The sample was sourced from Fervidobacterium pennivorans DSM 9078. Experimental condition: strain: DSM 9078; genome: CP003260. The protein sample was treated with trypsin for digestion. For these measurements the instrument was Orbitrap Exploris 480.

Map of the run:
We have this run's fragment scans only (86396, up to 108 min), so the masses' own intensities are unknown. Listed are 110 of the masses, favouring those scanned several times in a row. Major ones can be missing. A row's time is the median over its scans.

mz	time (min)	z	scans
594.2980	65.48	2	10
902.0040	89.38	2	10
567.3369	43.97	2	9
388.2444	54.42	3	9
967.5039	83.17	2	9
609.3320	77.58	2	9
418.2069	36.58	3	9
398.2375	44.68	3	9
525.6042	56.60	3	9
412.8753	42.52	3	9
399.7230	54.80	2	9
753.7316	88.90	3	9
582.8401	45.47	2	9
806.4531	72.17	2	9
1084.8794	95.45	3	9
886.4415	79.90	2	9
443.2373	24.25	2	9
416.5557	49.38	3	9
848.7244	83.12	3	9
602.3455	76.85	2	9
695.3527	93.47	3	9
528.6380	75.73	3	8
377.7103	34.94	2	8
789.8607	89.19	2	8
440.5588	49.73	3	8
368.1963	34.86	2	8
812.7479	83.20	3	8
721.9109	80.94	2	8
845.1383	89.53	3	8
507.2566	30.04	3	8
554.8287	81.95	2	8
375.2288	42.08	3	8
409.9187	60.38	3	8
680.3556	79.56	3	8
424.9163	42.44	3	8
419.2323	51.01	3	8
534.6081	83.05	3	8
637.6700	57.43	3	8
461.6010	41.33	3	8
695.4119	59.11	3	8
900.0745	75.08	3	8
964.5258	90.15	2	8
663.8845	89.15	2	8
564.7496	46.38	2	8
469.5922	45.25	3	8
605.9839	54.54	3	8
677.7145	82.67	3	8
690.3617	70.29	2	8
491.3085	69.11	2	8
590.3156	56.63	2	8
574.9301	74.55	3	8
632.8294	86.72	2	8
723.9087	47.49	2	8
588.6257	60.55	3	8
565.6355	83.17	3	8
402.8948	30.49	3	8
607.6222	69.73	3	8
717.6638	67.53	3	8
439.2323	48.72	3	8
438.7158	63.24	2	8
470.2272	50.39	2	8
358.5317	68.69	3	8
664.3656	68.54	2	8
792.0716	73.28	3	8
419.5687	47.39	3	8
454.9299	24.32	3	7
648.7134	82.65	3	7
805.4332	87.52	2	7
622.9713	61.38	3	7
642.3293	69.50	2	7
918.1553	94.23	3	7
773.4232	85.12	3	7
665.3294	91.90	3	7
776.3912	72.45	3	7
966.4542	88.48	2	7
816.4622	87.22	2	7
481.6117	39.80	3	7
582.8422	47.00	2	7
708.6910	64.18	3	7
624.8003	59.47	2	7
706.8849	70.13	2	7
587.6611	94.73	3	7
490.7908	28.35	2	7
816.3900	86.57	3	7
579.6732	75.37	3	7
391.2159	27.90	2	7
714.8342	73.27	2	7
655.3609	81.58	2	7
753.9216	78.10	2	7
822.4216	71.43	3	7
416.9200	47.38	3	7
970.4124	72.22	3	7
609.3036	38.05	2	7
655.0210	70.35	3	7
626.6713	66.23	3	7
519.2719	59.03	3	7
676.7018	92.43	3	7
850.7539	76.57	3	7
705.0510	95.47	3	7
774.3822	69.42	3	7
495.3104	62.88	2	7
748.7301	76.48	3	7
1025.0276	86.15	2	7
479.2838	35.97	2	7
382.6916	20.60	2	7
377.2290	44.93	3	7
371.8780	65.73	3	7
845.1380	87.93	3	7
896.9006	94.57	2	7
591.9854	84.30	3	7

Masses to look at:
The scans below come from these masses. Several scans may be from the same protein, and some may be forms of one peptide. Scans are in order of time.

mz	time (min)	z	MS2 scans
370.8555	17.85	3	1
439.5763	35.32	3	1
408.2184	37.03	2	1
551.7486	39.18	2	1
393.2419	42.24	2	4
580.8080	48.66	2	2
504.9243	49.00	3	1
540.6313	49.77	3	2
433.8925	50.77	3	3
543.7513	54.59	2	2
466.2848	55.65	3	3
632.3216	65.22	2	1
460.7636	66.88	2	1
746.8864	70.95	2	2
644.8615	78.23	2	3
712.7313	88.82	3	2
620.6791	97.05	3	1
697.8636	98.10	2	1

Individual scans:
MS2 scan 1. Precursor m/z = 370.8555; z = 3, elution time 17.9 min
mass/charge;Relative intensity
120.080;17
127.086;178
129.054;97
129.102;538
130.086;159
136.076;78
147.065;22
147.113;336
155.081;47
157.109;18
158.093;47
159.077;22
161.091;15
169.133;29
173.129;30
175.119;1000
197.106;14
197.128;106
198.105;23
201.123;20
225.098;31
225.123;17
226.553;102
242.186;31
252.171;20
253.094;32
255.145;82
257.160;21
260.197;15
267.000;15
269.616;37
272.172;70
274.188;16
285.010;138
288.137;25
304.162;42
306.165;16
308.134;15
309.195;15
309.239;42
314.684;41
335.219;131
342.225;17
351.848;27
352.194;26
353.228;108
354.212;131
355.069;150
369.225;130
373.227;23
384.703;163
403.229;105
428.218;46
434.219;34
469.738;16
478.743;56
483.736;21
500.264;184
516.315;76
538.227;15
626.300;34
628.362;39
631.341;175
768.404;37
Proposed peptide: GPTSHDIVER
Confidence in the match: high
Protein: tRNA pseudouridine synthase B (truB, H9UCV1)
Peaks accounted for: [(127.086, "a2"), (155.081, "b2"), (157.109, "y1-H2O"), (158.093, "y1-NH3"), (175.119, "y1"), (304.162, "y2"), (351.848, "y9³⁺"), (384.703, "y6²⁺"), (403.229, "y3"), (428.218, "y7²⁺"), (469.738, "y8-H2O²⁺"), (478.743, "y8²⁺"), (516.315, "y4"), (538.227, "internal PTSHD"), (631.341, "y5"), (768.404, "y6")]

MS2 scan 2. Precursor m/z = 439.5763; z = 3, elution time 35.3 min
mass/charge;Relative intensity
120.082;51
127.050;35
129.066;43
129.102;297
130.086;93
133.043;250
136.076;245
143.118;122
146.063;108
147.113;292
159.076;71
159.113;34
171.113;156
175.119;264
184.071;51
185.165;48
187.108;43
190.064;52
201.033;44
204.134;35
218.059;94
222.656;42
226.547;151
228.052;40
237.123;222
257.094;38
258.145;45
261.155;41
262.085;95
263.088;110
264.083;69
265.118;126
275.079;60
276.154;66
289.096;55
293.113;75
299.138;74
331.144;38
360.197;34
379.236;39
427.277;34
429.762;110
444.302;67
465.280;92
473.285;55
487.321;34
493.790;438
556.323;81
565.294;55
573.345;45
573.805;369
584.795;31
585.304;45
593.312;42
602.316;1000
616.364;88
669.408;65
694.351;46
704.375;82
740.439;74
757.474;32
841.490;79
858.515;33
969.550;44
Proposed peptide: LGC[Carbamidomethyl]GATAIELRR
Confidence in the match: high
Protein: tRNA pseudouridine synthase B (truB, H9UCV1)
Peaks accounted for: [(129.066, "internal GA"), (133.043, "immonium C(cam)"), (143.118, "a2"), (171.113, "b2"), (175.119, "y1"), (190.064, "internal GC[Carbamidomethyl]-CO"), (218.059, "internal GC[Carbamidomethyl]"), (222.656, "y3²⁺"), (275.079, "internal GC[Carbamidomethyl]G"), (289.096, "internal C[Carbamidomethyl]GA"), (331.144, "b3"), (379.236, "y6²⁺"), (427.277, "y3-NH3"), (429.762, "y7²⁺"), (444.302, "y3"), (465.280, "y8²⁺"), (493.790, "y9²⁺"), (556.323, "y4-NH3"), (565.294, "y10-NH3²⁺"), (573.345, "y4"), (573.805, "y10²⁺"), (593.312, "y11-H2O²⁺"), (602.316, "y11²⁺"), (669.408, "y5-NH3"), (740.439, "y6-NH3"), (757.474, "y6"), (841.490, "y7-NH3"), (858.515, "y7"), (969.550, "y9-NH3")]

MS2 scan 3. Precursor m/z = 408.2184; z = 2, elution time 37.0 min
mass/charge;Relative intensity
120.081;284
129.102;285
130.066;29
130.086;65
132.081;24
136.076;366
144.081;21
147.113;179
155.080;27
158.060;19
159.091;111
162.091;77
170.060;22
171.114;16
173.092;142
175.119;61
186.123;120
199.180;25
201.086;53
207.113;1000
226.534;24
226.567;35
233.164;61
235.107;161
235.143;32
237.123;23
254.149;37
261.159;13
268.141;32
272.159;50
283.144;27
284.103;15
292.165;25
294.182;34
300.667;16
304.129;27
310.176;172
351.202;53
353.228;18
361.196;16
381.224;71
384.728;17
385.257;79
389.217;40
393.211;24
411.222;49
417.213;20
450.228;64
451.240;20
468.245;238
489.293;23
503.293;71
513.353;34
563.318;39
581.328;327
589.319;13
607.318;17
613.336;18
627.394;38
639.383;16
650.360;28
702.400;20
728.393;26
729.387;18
Proposed peptide: SFIGTYK
Confidence in the match: high
Protein: tRNA pseudouridine synthase B (truB, H9UCV1)
Peaks accounted for: [(120.081, "immonium F"), (129.102, "y1-H2O"), (130.086, "y1-NH3"), (136.076, "immonium Y"), (147.113, "y1"), (171.114, "internal IG"), (207.113, "a2"), (233.164, "internal FI-CO"), (235.107, "b2"), (254.149, "internal IGT-H2O"), (261.159, "internal FI"), (272.159, "internal IGT"), (292.165, "y2-H2O"), (310.176, "y2"), (393.211, "y3-H2O"), (411.222, "y3"), (468.245, "y4"), (563.318, "y5-H2O"), (581.328, "y5"), (728.393, "y6")]

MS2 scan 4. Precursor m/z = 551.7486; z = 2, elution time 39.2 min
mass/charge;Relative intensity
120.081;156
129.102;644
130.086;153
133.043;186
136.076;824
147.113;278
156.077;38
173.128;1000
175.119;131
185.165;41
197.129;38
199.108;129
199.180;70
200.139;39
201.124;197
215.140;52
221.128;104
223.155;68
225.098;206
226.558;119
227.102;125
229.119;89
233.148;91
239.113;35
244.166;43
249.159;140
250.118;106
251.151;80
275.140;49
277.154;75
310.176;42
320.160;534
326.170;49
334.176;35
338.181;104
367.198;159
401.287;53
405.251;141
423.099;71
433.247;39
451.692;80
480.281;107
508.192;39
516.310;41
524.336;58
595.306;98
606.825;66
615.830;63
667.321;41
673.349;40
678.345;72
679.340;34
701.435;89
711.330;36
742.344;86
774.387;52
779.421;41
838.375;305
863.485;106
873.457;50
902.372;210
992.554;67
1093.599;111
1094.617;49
Proposed peptide: SLC[Carbamidomethyl]M[Oxidation]DIGYK
Confidence in the match: high
Protein: tRNA pseudouridine synthase B (truB, H9UCV1)
Peaks accounted for: [(129.102, "y1-H2O"), (130.086, "y1-NH3"), (133.043, "immonium C(cam)"), (136.076, "immonium Y"), (147.113, "y1"), (173.128, "a2"), (201.124, "b2"), (310.176, "y2"), (334.176, "internal IGY"), (367.198, "y3"), (423.099, "internal C[Carbamidomethyl]M[Oxidation]D"), (451.692, "y7²⁺"), (480.281, "y4"), (508.192, "b4"), (595.306, "y5"), (678.345, "y6-CH4SO"), (742.344, "y6"), (838.375, "y7-CH4SO"), (902.372, "y7")]

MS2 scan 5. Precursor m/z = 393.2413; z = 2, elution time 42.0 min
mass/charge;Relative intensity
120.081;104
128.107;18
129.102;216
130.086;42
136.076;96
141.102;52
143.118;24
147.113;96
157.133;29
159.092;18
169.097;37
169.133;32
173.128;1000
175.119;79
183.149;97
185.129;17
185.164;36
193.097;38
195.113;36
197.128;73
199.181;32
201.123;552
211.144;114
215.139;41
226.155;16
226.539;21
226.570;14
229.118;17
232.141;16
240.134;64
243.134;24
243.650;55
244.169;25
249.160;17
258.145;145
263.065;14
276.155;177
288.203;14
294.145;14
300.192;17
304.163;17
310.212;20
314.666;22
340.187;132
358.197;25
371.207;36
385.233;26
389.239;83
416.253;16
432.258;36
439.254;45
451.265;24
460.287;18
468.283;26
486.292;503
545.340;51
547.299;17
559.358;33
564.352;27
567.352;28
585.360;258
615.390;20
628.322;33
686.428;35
Proposed peptide: SLVPLEK
Confidence in the match: high
Protein: tRNA pseudouridine synthase B (truB, H9UCV1)
Peaks accounted for: [(129.102, "y1-H2O"), (130.086, "y1-NH3"), (147.113, "y1"), (169.133, "internal VP-CO"), (173.128, "a2"), (183.149, "internal PL-CO"), (197.128, "internal VP"), (201.123, "b2"), (211.144, "internal PL"), (215.139, "internal LE-CO"), (243.134, "internal LE"), (243.650, "y4²⁺"), (258.145, "y2-H2O"), (276.155, "y2"), (300.192, "b3"), (310.212, "internal LVP"), (340.187, "internal PLE"), (389.239, "y3"), (439.254, "internal VPLE"), (468.283, "y4-H2O"), (486.292, "y4"), (567.352, "y5-H2O"), (585.360, "y5")]

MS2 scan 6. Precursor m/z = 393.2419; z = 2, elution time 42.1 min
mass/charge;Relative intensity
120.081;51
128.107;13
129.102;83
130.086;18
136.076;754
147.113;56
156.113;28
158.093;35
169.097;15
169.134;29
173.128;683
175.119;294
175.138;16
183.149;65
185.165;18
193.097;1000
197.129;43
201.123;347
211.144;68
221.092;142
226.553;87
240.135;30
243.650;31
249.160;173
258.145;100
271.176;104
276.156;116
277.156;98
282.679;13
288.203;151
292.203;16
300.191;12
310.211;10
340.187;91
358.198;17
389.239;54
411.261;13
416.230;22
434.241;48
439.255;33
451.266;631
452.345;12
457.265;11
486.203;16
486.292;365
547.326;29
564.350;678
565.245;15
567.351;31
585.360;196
Same precursor as scan 5 and at about the same time. Shared peaks include that scan's b2, b3, y1, y2, y3, y4, y4²⁺ and y5.
Proposed peptide: SLVPLEK
Confidence in the match: high
Protein: tRNA pseudouridine synthase B (truB, H9UCV1)
Peaks accounted for: [(129.102, "y1-H2O"), (130.086, "y1-NH3"), (147.113, "y1"), (173.128, "a2"), (201.123, "b2"), (243.650, "y4²⁺"), (258.145, "y2-H2O"), (276.156, "y2"), (300.191, "b3"), (310.211, "internal LVP"), (340.187, "internal PLE"), (389.239, "y3"), (439.255, "internal VPLE"), (486.292, "y4"), (567.351, "y5-H2O"), (585.360, "y5")]

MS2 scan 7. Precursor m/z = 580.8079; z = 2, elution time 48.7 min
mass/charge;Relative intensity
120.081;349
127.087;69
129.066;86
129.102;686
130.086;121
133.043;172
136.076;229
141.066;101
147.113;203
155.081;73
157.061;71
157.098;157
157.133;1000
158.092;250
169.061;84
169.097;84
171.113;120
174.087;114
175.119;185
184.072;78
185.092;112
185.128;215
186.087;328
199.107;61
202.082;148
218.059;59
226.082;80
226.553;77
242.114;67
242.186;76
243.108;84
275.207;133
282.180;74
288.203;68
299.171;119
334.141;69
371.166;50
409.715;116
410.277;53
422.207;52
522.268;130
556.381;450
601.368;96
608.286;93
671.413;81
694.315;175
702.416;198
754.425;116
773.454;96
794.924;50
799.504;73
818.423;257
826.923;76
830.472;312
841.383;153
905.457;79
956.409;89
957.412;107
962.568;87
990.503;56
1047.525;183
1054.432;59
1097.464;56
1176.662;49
Relative to scan 2, the neutral mass is about 156.11 Da lighter. Shared peaks include that scan's b2 and y1. Shifted by that mass: scan 2's y3 to 288.203 (y2 here), y6 to 601.368 (y5 here), y7 to 702.416 (y6 here).
Proposed peptide: LGC[Carbamidomethyl]GATAIELR
Confidence in the match: high
Protein: tRNA pseudouridine synthase B (truB, H9UCV1)
Peaks accounted for: [(133.043, "immonium C(cam)"), (158.092, "y1-NH3"), (171.113, "b2"), (175.119, "y1"), (288.203, "y2"), (601.368, "y5"), (702.416, "y6"), (773.454, "y7"), (830.472, "y8"), (990.503, "y9"), (1047.525, "y10")]
Probably mixed in: NSDFGDAFER (2+, m/z 579.25): b2 202.082, y4 522.268, y6 694.315, y7 841.383, y8 956.409

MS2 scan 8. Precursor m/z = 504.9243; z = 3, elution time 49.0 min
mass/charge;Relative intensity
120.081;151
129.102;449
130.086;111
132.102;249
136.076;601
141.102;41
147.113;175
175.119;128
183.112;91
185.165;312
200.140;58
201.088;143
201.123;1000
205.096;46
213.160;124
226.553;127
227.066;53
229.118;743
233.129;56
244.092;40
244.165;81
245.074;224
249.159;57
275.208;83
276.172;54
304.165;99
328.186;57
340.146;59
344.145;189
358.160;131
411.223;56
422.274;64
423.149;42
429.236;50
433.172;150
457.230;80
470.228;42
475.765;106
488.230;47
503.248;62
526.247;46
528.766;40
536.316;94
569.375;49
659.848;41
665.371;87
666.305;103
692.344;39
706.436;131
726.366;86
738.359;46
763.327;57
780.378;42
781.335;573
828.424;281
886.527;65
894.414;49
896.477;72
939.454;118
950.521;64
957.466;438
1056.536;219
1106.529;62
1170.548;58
Proposed peptide: VEDLVEYENFKK
Confidence in the match: medium
Not ruled out: VEDIVEYENFKK (very low)
Protein: tRNA pseudouridine synthase B (truB, H9UCV1)
Fragments explained for the first candidate: [(120.081, "immonium F"), (129.102, "y1-H2O"), (130.086, "y1-NH3"), (136.076, "immonium Y"), (147.113, "y1"), (185.165, "internal LV-CO"), (201.123, "a2"), (213.160, "internal LV"), (227.066, "internal ED-H2O"), (229.118, "b2"), (244.092, "internal EN"), (245.074, "internal ED"), (275.208, "y2"), (276.172, "internal FK"), (328.186, "internal DLV"), (344.145, "b3"), (358.160, "internal EDL"), (422.274, "y3"), (429.236, "a4"), (457.230, "b4"), (470.228, "y7-H2O²⁺"), (528.766, "y8²⁺"), (536.316, "y4"), (828.424, "y6"), (939.454, "y7-H2O"), (957.466, "y7"), (1056.536, "y8")]

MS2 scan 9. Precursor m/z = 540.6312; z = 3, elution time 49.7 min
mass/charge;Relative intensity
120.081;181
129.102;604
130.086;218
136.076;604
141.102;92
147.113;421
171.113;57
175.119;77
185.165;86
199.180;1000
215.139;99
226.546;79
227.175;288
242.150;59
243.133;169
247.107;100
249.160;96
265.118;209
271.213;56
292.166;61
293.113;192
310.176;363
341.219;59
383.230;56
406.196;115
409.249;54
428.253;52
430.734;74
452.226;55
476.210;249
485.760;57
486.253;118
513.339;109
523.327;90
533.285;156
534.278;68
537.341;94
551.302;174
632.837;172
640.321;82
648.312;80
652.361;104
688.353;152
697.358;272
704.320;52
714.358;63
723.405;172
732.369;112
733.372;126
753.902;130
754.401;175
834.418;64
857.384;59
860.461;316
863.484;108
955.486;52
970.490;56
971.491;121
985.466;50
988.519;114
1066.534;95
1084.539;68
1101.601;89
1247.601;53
Proposed peptide: LLEYLQHADKVYK
Confidence in the match: high
Protein: tRNA pseudouridine synthase B (truB, H9UCV1)
Peaks accounted for: [(129.102, "y1-H2O"), (130.086, "y1-NH3"), (136.076, "immonium Y"), (147.113, "y1"), (199.180, "a2"), (215.139, "internal LE-CO"), (227.175, "b2"), (242.150, "internal LQ"), (243.133, "internal LE"), (265.118, "internal EY-CO"), (292.166, "y2-H2O"), (293.113, "internal EY"), (310.176, "y2"), (406.196, "internal LEY"), (409.249, "y3"), (430.734, "y7²⁺"), (452.226, "internal HADK"), (485.760, "y8-H2O²⁺"), (486.253, "y8-NH3²⁺"), (537.341, "y4"), (551.302, "y9²⁺"), (632.837, "y10²⁺"), (652.361, "y5"), (688.353, "y11-H2O²⁺"), (697.358, "y11²⁺"), (723.405, "y6"), (753.902, "y12²⁺"), (754.401, "y12²⁺ 13C"), (860.461, "y7"), (971.491, "y8-NH3"), (988.519, "y8"), (1101.601, "y9")]

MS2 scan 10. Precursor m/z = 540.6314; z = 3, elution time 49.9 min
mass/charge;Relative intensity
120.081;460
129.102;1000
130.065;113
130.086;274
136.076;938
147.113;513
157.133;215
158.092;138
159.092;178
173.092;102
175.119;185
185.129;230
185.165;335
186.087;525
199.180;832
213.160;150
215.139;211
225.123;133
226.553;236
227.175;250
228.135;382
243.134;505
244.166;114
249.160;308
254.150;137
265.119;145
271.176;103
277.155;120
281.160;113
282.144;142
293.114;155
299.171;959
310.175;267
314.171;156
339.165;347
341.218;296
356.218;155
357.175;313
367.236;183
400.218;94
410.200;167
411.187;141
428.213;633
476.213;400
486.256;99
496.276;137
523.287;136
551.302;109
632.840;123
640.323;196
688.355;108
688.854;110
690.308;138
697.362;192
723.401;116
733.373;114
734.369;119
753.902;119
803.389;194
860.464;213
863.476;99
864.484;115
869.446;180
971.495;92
Same precursor as scan 9 and at about the same time. Recurring here: scan 9's y1, y2, y6, y7, y9²⁺, y10²⁺, y11²⁺ and y12²⁺.
Proposed peptide: LLEYLQHADKVYK
Confidence in the match: high
Protein: tRNA pseudouridine synthase B (truB, H9UCV1)
Peaks accounted for: [(129.102, "y1-H2O"), (130.086, "y1-NH3"), (136.076, "immonium Y"), (147.113, "y1"), (199.180, "a2"), (227.175, "b2"), (310.175, "y2"), (356.218, "b3"), (486.256, "y8-NH3²⁺"), (551.302, "y9²⁺"), (632.840, "y10²⁺"), (688.355, "y11-H2O²⁺"), (688.854, "y11-NH3²⁺"), (697.362, "y11²⁺"), (723.401, "y6"), (753.902, "y12²⁺"), (860.464, "y7"), (971.495, "y8-NH3")]

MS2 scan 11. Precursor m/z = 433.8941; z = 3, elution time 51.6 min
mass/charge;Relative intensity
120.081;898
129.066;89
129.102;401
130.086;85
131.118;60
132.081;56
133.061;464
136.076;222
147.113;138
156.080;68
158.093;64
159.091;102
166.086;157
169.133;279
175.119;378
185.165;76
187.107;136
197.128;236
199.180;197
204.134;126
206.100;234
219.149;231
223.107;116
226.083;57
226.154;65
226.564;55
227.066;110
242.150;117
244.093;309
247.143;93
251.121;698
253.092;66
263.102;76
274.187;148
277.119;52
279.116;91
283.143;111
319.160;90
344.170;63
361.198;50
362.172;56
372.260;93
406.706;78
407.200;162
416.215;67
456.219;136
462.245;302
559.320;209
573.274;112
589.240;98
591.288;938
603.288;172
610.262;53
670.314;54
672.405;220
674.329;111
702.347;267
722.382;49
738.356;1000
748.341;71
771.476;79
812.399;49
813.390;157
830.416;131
Proposed peptide: DQIIQVFHDGK
Confidence in the match: high
Protein: tRNA pseudouridine synthase B (truB, H9UCV1)
Peaks accounted for: [(120.081, "immonium F"), (129.102, "y1-H2O"), (130.086, "y1-NH3"), (147.113, "y1"), (187.107, "y2-NH3"), (204.134, "y2"), (226.083, "b2-H2O"), (227.066, "b2-NH3"), (244.093, "b2"), (319.160, "y3"), (406.706, "y7-H2O²⁺"), (407.200, "y7-NH3²⁺"), (456.219, "y4"), (603.288, "y5"), (812.399, "y7-H2O"), (813.390, "y7-NH3"), (830.416, "y7")]

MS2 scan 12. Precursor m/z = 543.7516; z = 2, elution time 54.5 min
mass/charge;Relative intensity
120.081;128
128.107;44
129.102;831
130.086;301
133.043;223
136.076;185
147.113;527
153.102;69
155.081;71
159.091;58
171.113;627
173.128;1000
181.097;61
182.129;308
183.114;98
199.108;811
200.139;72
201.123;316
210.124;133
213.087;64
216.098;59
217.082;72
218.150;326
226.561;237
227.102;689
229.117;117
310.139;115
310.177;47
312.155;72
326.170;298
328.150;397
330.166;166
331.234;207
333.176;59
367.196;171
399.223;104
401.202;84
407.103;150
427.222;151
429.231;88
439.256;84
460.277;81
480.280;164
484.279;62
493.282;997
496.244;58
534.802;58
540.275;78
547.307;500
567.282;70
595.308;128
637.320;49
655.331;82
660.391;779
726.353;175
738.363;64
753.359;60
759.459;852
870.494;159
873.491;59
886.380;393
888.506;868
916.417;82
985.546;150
Compared with scan 4, the neutral mass is about 15.99 Da lighter. Shared peaks include scan 4's b2, y1, y2, y3, y4 and y5. Shifted by that mass: scan 4's y6 to 726.353, y7 to 886.380.
Proposed peptide: SLC[Carbamidomethyl]MDIGYK
Confidence in the match: high
Protein: tRNA pseudouridine synthase B (truB, H9UCV1)
Peaks accounted for: [(129.102, "y1-H2O"), (130.086, "y1-NH3"), (133.043, "immonium C(cam)"), (136.076, "immonium Y"), (147.113, "y1"), (173.128, "a2"), (183.114, "b2-H2O"), (201.123, "b2"), (310.177, "y2"), (367.196, "y3"), (407.103, "internal C[Carbamidomethyl]MD"), (480.280, "y4"), (595.308, "y5"), (726.353, "y6"), (886.380, "y7")]

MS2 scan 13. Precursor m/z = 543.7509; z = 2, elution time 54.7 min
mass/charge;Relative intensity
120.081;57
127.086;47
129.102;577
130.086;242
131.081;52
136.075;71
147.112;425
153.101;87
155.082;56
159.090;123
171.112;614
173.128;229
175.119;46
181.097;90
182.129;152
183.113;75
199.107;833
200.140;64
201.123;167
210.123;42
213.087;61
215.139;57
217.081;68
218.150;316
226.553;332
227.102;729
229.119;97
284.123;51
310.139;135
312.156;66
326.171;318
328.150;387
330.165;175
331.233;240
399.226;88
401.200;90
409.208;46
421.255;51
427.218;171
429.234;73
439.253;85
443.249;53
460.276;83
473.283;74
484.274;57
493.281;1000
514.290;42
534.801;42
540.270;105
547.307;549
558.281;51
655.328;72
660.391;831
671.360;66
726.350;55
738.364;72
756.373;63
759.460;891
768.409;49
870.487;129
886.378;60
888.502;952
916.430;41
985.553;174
The same precursor as scan 12 and at about the same time. Recurring here: scan 12's b2, y1, y6 and y7.
Proposed peptide: SLC[Carbamidomethyl]MDIGYK
Confidence in the match: fairly high
Protein: tRNA pseudouridine synthase B (truB, H9UCV1)
Peaks accounted for: [(129.102, "y1-H2O"), (130.086, "y1-NH3"), (136.075, "immonium Y"), (147.112, "y1"), (173.128, "a2"), (183.113, "b2-H2O"), (201.123, "b2"), (726.350, "y6"), (886.378, "y7")]

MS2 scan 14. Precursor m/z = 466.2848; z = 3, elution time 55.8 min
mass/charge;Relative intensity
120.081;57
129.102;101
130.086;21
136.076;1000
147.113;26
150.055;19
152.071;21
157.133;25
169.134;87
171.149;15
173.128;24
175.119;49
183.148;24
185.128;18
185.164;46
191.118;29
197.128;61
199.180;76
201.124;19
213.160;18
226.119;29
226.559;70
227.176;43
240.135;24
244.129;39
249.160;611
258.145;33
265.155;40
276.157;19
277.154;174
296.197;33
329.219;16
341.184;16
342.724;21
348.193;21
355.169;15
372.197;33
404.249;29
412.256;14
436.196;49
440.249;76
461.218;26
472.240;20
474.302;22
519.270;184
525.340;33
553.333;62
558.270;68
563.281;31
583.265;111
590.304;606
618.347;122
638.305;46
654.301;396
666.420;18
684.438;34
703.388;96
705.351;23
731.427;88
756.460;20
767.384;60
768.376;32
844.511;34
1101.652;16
Proposed peptide: PVVSGILLVDKEK
Confidence in the match: high
Protein: tRNA pseudouridine synthase B (truB, H9UCV1)
Peaks accounted for: [(129.102, "y1-H2O"), (130.086, "y1-NH3"), (147.113, "y1"), (169.134, "a2"), (197.128, "b2"), (258.145, "y2-H2O"), (276.157, "y2"), (296.197, "b3"), (404.249, "y3"), (412.256, "a5"), (440.249, "b5"), (519.270, "y4"), (525.340, "a6"), (553.333, "b6"), (618.347, "y5"), (666.420, "b7"), (731.427, "y6"), (844.511, "y7"), (1101.652, "y10")]
Probably mixed in: YLAFNM[Oxidation]R (2+, m/z 465.73): y1 175.119, b2 277.154, b3 348.193, y3 436.196, y4 583.265, y5 654.301, y6 767.384

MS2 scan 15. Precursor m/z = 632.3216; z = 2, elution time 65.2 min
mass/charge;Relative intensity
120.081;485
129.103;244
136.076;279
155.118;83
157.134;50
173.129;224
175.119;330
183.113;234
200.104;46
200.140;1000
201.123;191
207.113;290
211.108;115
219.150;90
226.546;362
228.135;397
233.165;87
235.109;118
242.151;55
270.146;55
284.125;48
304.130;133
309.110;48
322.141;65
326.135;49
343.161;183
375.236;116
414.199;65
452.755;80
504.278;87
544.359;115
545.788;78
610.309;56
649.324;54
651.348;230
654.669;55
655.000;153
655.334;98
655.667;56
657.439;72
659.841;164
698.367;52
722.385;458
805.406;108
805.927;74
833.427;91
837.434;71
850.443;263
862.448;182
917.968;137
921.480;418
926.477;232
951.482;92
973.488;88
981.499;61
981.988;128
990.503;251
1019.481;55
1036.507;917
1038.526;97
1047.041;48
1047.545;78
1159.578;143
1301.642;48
Proposed peptide: NLDAQAFESLR
Confidence in the match: high
Protein: tRNA pseudouridine synthase B (truB, H9UCV1)
Peaks accounted for: [(120.081, "immonium F"), (173.129, "internal SL-CO"), (175.119, "y1"), (183.113, "internal SL-H2O"), (200.104, "internal AQ"), (200.140, "a2"), (201.123, "internal SL"), (211.108, "b2-NH3"), (228.135, "b2"), (326.135, "b3-NH3"), (343.161, "b3"), (375.236, "y3"), (414.199, "b4"), (504.278, "y4"), (651.348, "y5"), (722.385, "y6"), (850.443, "y7"), (921.480, "y8"), (1019.481, "y9-NH3"), (1036.507, "y9")]

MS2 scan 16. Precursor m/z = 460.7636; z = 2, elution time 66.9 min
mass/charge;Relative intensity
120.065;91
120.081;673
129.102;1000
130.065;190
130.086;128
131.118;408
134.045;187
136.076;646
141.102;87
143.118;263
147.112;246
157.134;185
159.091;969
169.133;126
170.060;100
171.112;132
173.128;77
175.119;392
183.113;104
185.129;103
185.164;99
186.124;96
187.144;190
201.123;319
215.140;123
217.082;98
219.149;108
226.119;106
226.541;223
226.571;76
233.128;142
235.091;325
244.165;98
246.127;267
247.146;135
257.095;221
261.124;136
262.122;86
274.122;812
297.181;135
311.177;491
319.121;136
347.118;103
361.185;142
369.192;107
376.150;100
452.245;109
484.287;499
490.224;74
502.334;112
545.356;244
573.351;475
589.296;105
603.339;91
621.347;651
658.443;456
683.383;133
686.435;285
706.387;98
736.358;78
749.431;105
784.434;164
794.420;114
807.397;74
Proposed peptide: FRLGVITD
Confidence in the match: low
Protein: tRNA pseudouridine synthase B (truB, H9UCV1), if the peptide is right
Peaks accounted for: [(120.081, "immonium F"), (134.045, "y1"), (217.082, "y2-H2O"), (235.091, "y2"), (452.245, "precursor-NH3²⁺"), (545.356, "a5"), (573.351, "b5"), (658.443, "a6"), (686.435, "b6")]

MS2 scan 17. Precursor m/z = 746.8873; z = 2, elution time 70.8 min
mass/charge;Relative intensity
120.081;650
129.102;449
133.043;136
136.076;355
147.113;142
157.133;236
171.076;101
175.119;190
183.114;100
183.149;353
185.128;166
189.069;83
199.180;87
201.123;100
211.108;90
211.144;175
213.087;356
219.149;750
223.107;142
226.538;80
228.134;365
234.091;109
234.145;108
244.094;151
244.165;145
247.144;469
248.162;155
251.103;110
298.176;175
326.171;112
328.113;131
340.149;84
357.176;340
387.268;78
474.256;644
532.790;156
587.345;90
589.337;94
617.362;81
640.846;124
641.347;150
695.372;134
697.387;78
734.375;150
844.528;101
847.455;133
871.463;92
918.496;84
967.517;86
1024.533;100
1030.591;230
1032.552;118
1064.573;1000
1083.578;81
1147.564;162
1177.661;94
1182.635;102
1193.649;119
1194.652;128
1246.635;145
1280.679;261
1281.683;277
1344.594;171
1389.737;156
Proposed peptide: FVVDNAIM[Oxidation]IPETK
Confidence in the match: high
Protein: tRNA pseudouridine synthase B (truB, H9UCV1)
Peaks accounted for: [(120.081, "immonium F"), (129.102, "y1-H2O"), (147.113, "y1"), (219.149, "a2"), (247.144, "b2"), (248.162, "y2"), (474.256, "y4"), (587.345, "y5"), (734.375, "y6"), (847.455, "y7"), (918.496, "y8"), (1147.564, "y10"), (1182.635, "y11-CH4SO"), (1246.635, "y11")]

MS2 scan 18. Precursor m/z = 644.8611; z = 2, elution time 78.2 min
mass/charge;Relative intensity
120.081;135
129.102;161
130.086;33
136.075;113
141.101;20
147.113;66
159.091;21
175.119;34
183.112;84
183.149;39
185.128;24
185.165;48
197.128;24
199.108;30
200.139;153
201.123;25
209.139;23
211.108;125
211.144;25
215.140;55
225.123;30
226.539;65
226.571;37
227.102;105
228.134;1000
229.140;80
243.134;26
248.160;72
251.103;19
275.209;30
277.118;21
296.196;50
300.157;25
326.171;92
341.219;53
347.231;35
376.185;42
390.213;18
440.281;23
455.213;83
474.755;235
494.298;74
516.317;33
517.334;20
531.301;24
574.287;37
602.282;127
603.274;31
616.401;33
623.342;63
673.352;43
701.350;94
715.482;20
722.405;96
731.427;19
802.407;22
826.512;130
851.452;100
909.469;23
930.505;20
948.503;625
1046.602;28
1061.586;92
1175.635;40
Proposed peptide: INLPEVEFVTK
Confidence in the match: high
Protein: tRNA pseudouridine synthase B (truB, H9UCV1)
Peaks accounted for: [(120.081, "immonium F"), (129.102, "y1-H2O"), (130.086, "y1-NH3"), (147.113, "y1"), (183.112, "internal VT-H2O"), (183.149, "internal LP-CO"), (199.108, "internal PE-CO"), (200.139, "a2"), (201.123, "internal VT"), (211.108, "b2-NH3"), (211.144, "internal LP"), (227.102, "internal PE"), (228.134, "b2"), (229.140, "b2 13C"), (248.160, "y2"), (277.118, "internal EF"), (326.171, "internal PEV"), (341.219, "b3"), (347.231, "y3"), (376.185, "internal VEF"), (455.213, "internal PEVE"), (474.755, "y8²⁺"), (494.298, "y4"), (531.301, "y9²⁺"), (602.282, "internal PEVEF"), (623.342, "y5"), (701.350, "internal PEVEFV"), (722.405, "y6"), (851.452, "y7"), (948.503, "y8"), (1061.586, "y9"), (1175.635, "y10")]

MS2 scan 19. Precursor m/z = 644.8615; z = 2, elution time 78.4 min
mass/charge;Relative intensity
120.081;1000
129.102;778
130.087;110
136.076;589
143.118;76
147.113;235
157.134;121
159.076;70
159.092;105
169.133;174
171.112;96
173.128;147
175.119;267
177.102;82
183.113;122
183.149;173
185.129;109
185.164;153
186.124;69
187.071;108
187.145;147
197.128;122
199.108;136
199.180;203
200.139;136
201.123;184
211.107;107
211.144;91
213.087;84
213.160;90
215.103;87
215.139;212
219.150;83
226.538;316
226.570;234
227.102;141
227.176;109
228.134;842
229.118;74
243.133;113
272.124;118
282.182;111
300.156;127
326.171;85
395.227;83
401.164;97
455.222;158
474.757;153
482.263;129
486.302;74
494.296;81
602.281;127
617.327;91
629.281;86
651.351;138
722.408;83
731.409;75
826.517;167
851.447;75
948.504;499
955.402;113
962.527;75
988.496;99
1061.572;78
The same precursor as scan 18 and at about the same time. Shared peaks include scan 18's b2, y1, y4, y6, y7, y8 and y8²⁺.
Proposed peptide: INLPEVEFVTK
Confidence in the match: high
Protein: tRNA pseudouridine synthase B (truB, H9UCV1)
Peaks accounted for: [(120.081, "immonium F"), (129.102, "y1-H2O"), (130.087, "y1-NH3"), (147.113, "y1"), (200.139, "a2"), (211.107, "b2-NH3"), (228.134, "b2"), (326.171, "internal PEV"), (474.757, "y8²⁺"), (494.296, "y4"), (602.281, "internal PEVEF"), (722.408, "y6"), (851.447, "y7"), (948.504, "y8")]

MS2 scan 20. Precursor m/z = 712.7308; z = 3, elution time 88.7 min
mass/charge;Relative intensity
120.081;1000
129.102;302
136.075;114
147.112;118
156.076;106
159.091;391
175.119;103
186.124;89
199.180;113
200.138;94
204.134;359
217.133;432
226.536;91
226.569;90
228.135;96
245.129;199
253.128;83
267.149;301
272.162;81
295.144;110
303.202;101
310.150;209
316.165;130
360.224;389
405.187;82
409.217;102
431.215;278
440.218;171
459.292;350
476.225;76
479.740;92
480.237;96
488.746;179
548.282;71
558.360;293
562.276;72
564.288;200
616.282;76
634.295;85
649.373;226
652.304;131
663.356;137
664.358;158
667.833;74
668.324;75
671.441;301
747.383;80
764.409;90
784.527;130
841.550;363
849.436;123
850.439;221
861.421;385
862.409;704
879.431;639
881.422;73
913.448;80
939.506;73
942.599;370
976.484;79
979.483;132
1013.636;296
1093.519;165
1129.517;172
Proposed peptide: QVGHAGTLDPFATGLLVVGVGK
Confidence in the match: high
Protein: tRNA pseudouridine synthase B (truB, H9UCV1)
Peaks accounted for: [(120.081, "immonium F"), (129.102, "y1-H2O"), (147.112, "y1"), (186.124, "y2-H2O"), (200.138, "a2"), (204.134, "y2"), (217.133, "internal PF-CO"), (228.135, "b2"), (245.129, "internal PF"), (272.162, "internal GTL"), (303.202, "y3"), (316.165, "internal PFA"), (360.224, "y4"), (405.187, "b4-NH3"), (431.215, "b9-H2O²⁺"), (440.218, "b9²⁺"), (459.292, "y5"), (476.225, "b5-NH3"), (479.740, "b10-H2O²⁺"), (480.237, "b10-NH3²⁺"), (488.746, "b10²⁺"), (558.360, "y6"), (562.276, "b11²⁺"), (634.295, "b7-NH3"), (667.833, "b14-H2O²⁺"), (668.324, "b14-NH3²⁺"), (671.441, "y7"), (747.383, "b8-NH3"), (764.409, "b8"), (784.527, "y8"), (841.550, "y9"), (861.421, "b9-H2O"), (862.409, "b9-NH3"), (879.431, "b9"), (942.599, "y10"), (976.484, "b10"), (1013.636, "y11")]

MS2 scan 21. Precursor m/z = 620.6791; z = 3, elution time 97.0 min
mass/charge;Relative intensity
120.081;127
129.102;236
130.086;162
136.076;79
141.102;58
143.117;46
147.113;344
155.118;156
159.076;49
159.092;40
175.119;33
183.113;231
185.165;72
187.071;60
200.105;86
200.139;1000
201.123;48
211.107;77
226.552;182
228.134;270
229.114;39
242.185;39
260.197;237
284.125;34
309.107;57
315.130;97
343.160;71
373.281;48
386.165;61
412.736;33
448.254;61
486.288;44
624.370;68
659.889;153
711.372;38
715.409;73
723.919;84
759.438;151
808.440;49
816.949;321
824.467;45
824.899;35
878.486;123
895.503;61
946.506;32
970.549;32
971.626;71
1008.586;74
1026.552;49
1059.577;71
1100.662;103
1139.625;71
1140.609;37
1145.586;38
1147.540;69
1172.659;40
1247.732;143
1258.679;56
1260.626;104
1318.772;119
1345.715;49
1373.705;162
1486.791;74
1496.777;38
Compared with scan 15, this peptide measures about 596.39 Da heavier. Recurring here: scan 15's b2 and b3. Moved by the same mass: scan 15's y3 to 971.626 (y8 here), y4 to 1100.662 (y9 here), y5 to 1247.732 (y10 here), y6 to 1318.772 (y11 here).
Proposed peptide: NLDAQAFESLRELIIK
Confidence in the match: high
Protein: tRNA pseudouridine synthase B (truB, H9UCV1)
Peaks accounted for: [(120.081, "immonium F"), (129.102, "y1-H2O"), (130.086, "y1-NH3"), (147.113, "y1"), (159.076, "internal DA-CO"), (183.113, "internal SL-H2O"), (187.071, "internal DA"), (200.139, "a2"), (201.123, "internal SL"), (211.107, "b2-NH3"), (228.134, "b2"), (242.185, "y2-H2O"), (260.197, "y2"), (315.130, "internal DAQ"), (343.160, "b3"), (373.281, "y3"), (386.165, "internal DAQA"), (624.370, "y10²⁺"), (659.889, "y11²⁺"), (715.409, "y12-NH3²⁺"), (723.919, "y12²⁺"), (759.438, "y13²⁺"), (808.440, "y14-NH3²⁺"), (816.949, "y14²⁺"), (971.626, "y8"), (1100.662, "y9"), (1247.732, "y10"), (1318.772, "y11")]

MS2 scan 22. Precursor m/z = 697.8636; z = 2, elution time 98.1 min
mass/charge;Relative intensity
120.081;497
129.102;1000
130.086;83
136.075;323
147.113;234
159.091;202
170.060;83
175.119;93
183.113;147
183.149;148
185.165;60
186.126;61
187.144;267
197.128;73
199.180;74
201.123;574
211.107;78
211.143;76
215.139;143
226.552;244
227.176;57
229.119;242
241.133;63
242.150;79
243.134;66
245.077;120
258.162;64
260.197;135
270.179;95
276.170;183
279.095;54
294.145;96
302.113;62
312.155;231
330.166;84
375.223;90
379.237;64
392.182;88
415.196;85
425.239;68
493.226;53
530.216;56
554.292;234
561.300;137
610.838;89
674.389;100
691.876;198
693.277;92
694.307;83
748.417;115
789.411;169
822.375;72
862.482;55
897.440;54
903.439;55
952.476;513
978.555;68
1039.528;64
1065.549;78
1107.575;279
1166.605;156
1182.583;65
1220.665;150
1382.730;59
Proposed peptide: EVTIYDIWDIK
Confidence in the match: high
Protein: tRNA pseudouridine synthase B (truB, H9UCV1)
Peaks accounted for: [(129.102, "y1-H2O"), (130.086, "y1-NH3"), (136.075, "immonium Y"), (147.113, "y1"), (159.091, "immonium W"), (201.123, "a2"), (211.107, "b2-H2O"), (229.119, "b2"), (260.197, "y2"), (312.155, "b3-H2O"), (330.166, "b3"), (375.223, "y3"), (392.182, "internal IYD"), (415.196, "internal DIW"), (425.239, "b4-H2O"), (493.226, "internal TIYD"), (561.300, "y4"), (674.389, "y5"), (789.411, "y6"), (952.476, "y7"), (1065.549, "y8"), (1166.605, "y9")]

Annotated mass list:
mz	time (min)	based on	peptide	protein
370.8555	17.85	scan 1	GPTSHDIVER	truB
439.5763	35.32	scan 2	LGC[Carbamidomethyl]GATAIELRR	truB
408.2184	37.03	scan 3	SFIGTYK	truB
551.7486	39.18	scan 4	SLC[Carbamidomethyl]M[Oxidation]DIGYK	truB
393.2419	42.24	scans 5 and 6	SLVPLEK	truB
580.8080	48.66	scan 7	LGC[Carbamidomethyl]GATAIELR	truB
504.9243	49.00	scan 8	VEDLVEYENFKK (I or L uncertain)	truB
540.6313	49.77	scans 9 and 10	LLEYLQHADKVYK	truB
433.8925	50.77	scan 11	DQIIQVFHDGK	truB
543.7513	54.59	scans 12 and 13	SLC[Carbamidomethyl]MDIGYK	truB
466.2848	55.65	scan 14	PVVSGILLVDKEK	truB
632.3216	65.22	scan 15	NLDAQAFESLR	truB
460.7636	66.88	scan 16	FRLGVITD (only a guess)	truB, if the peptide is right
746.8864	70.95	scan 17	FVVDNAIM[Oxidation]IPETK	truB
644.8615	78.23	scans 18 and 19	INLPEVEFVTK	truB
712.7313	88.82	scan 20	QVGHAGTLDPFATGLLVVGVGK	truB
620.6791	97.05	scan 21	NLDAQAFESLRELIIK	truB
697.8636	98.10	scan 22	EVTIYDIWDIK	truB

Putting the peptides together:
- Scans 1, 2, 3, 4, 5, 6, 7, 8, 9, 10, 11, 12, 13, 14, 15, 17, 18, 19, 20, 21 and 22: 16 peptides of tRNA pseudouridine synthase B (truB, H9UCV1). These scans cover residues 2-24, 33-54, 58-70, 110-116, 148-169, 178-198, 204-239 and 262-284 of its 320 residues. Scan 16 may belong here too.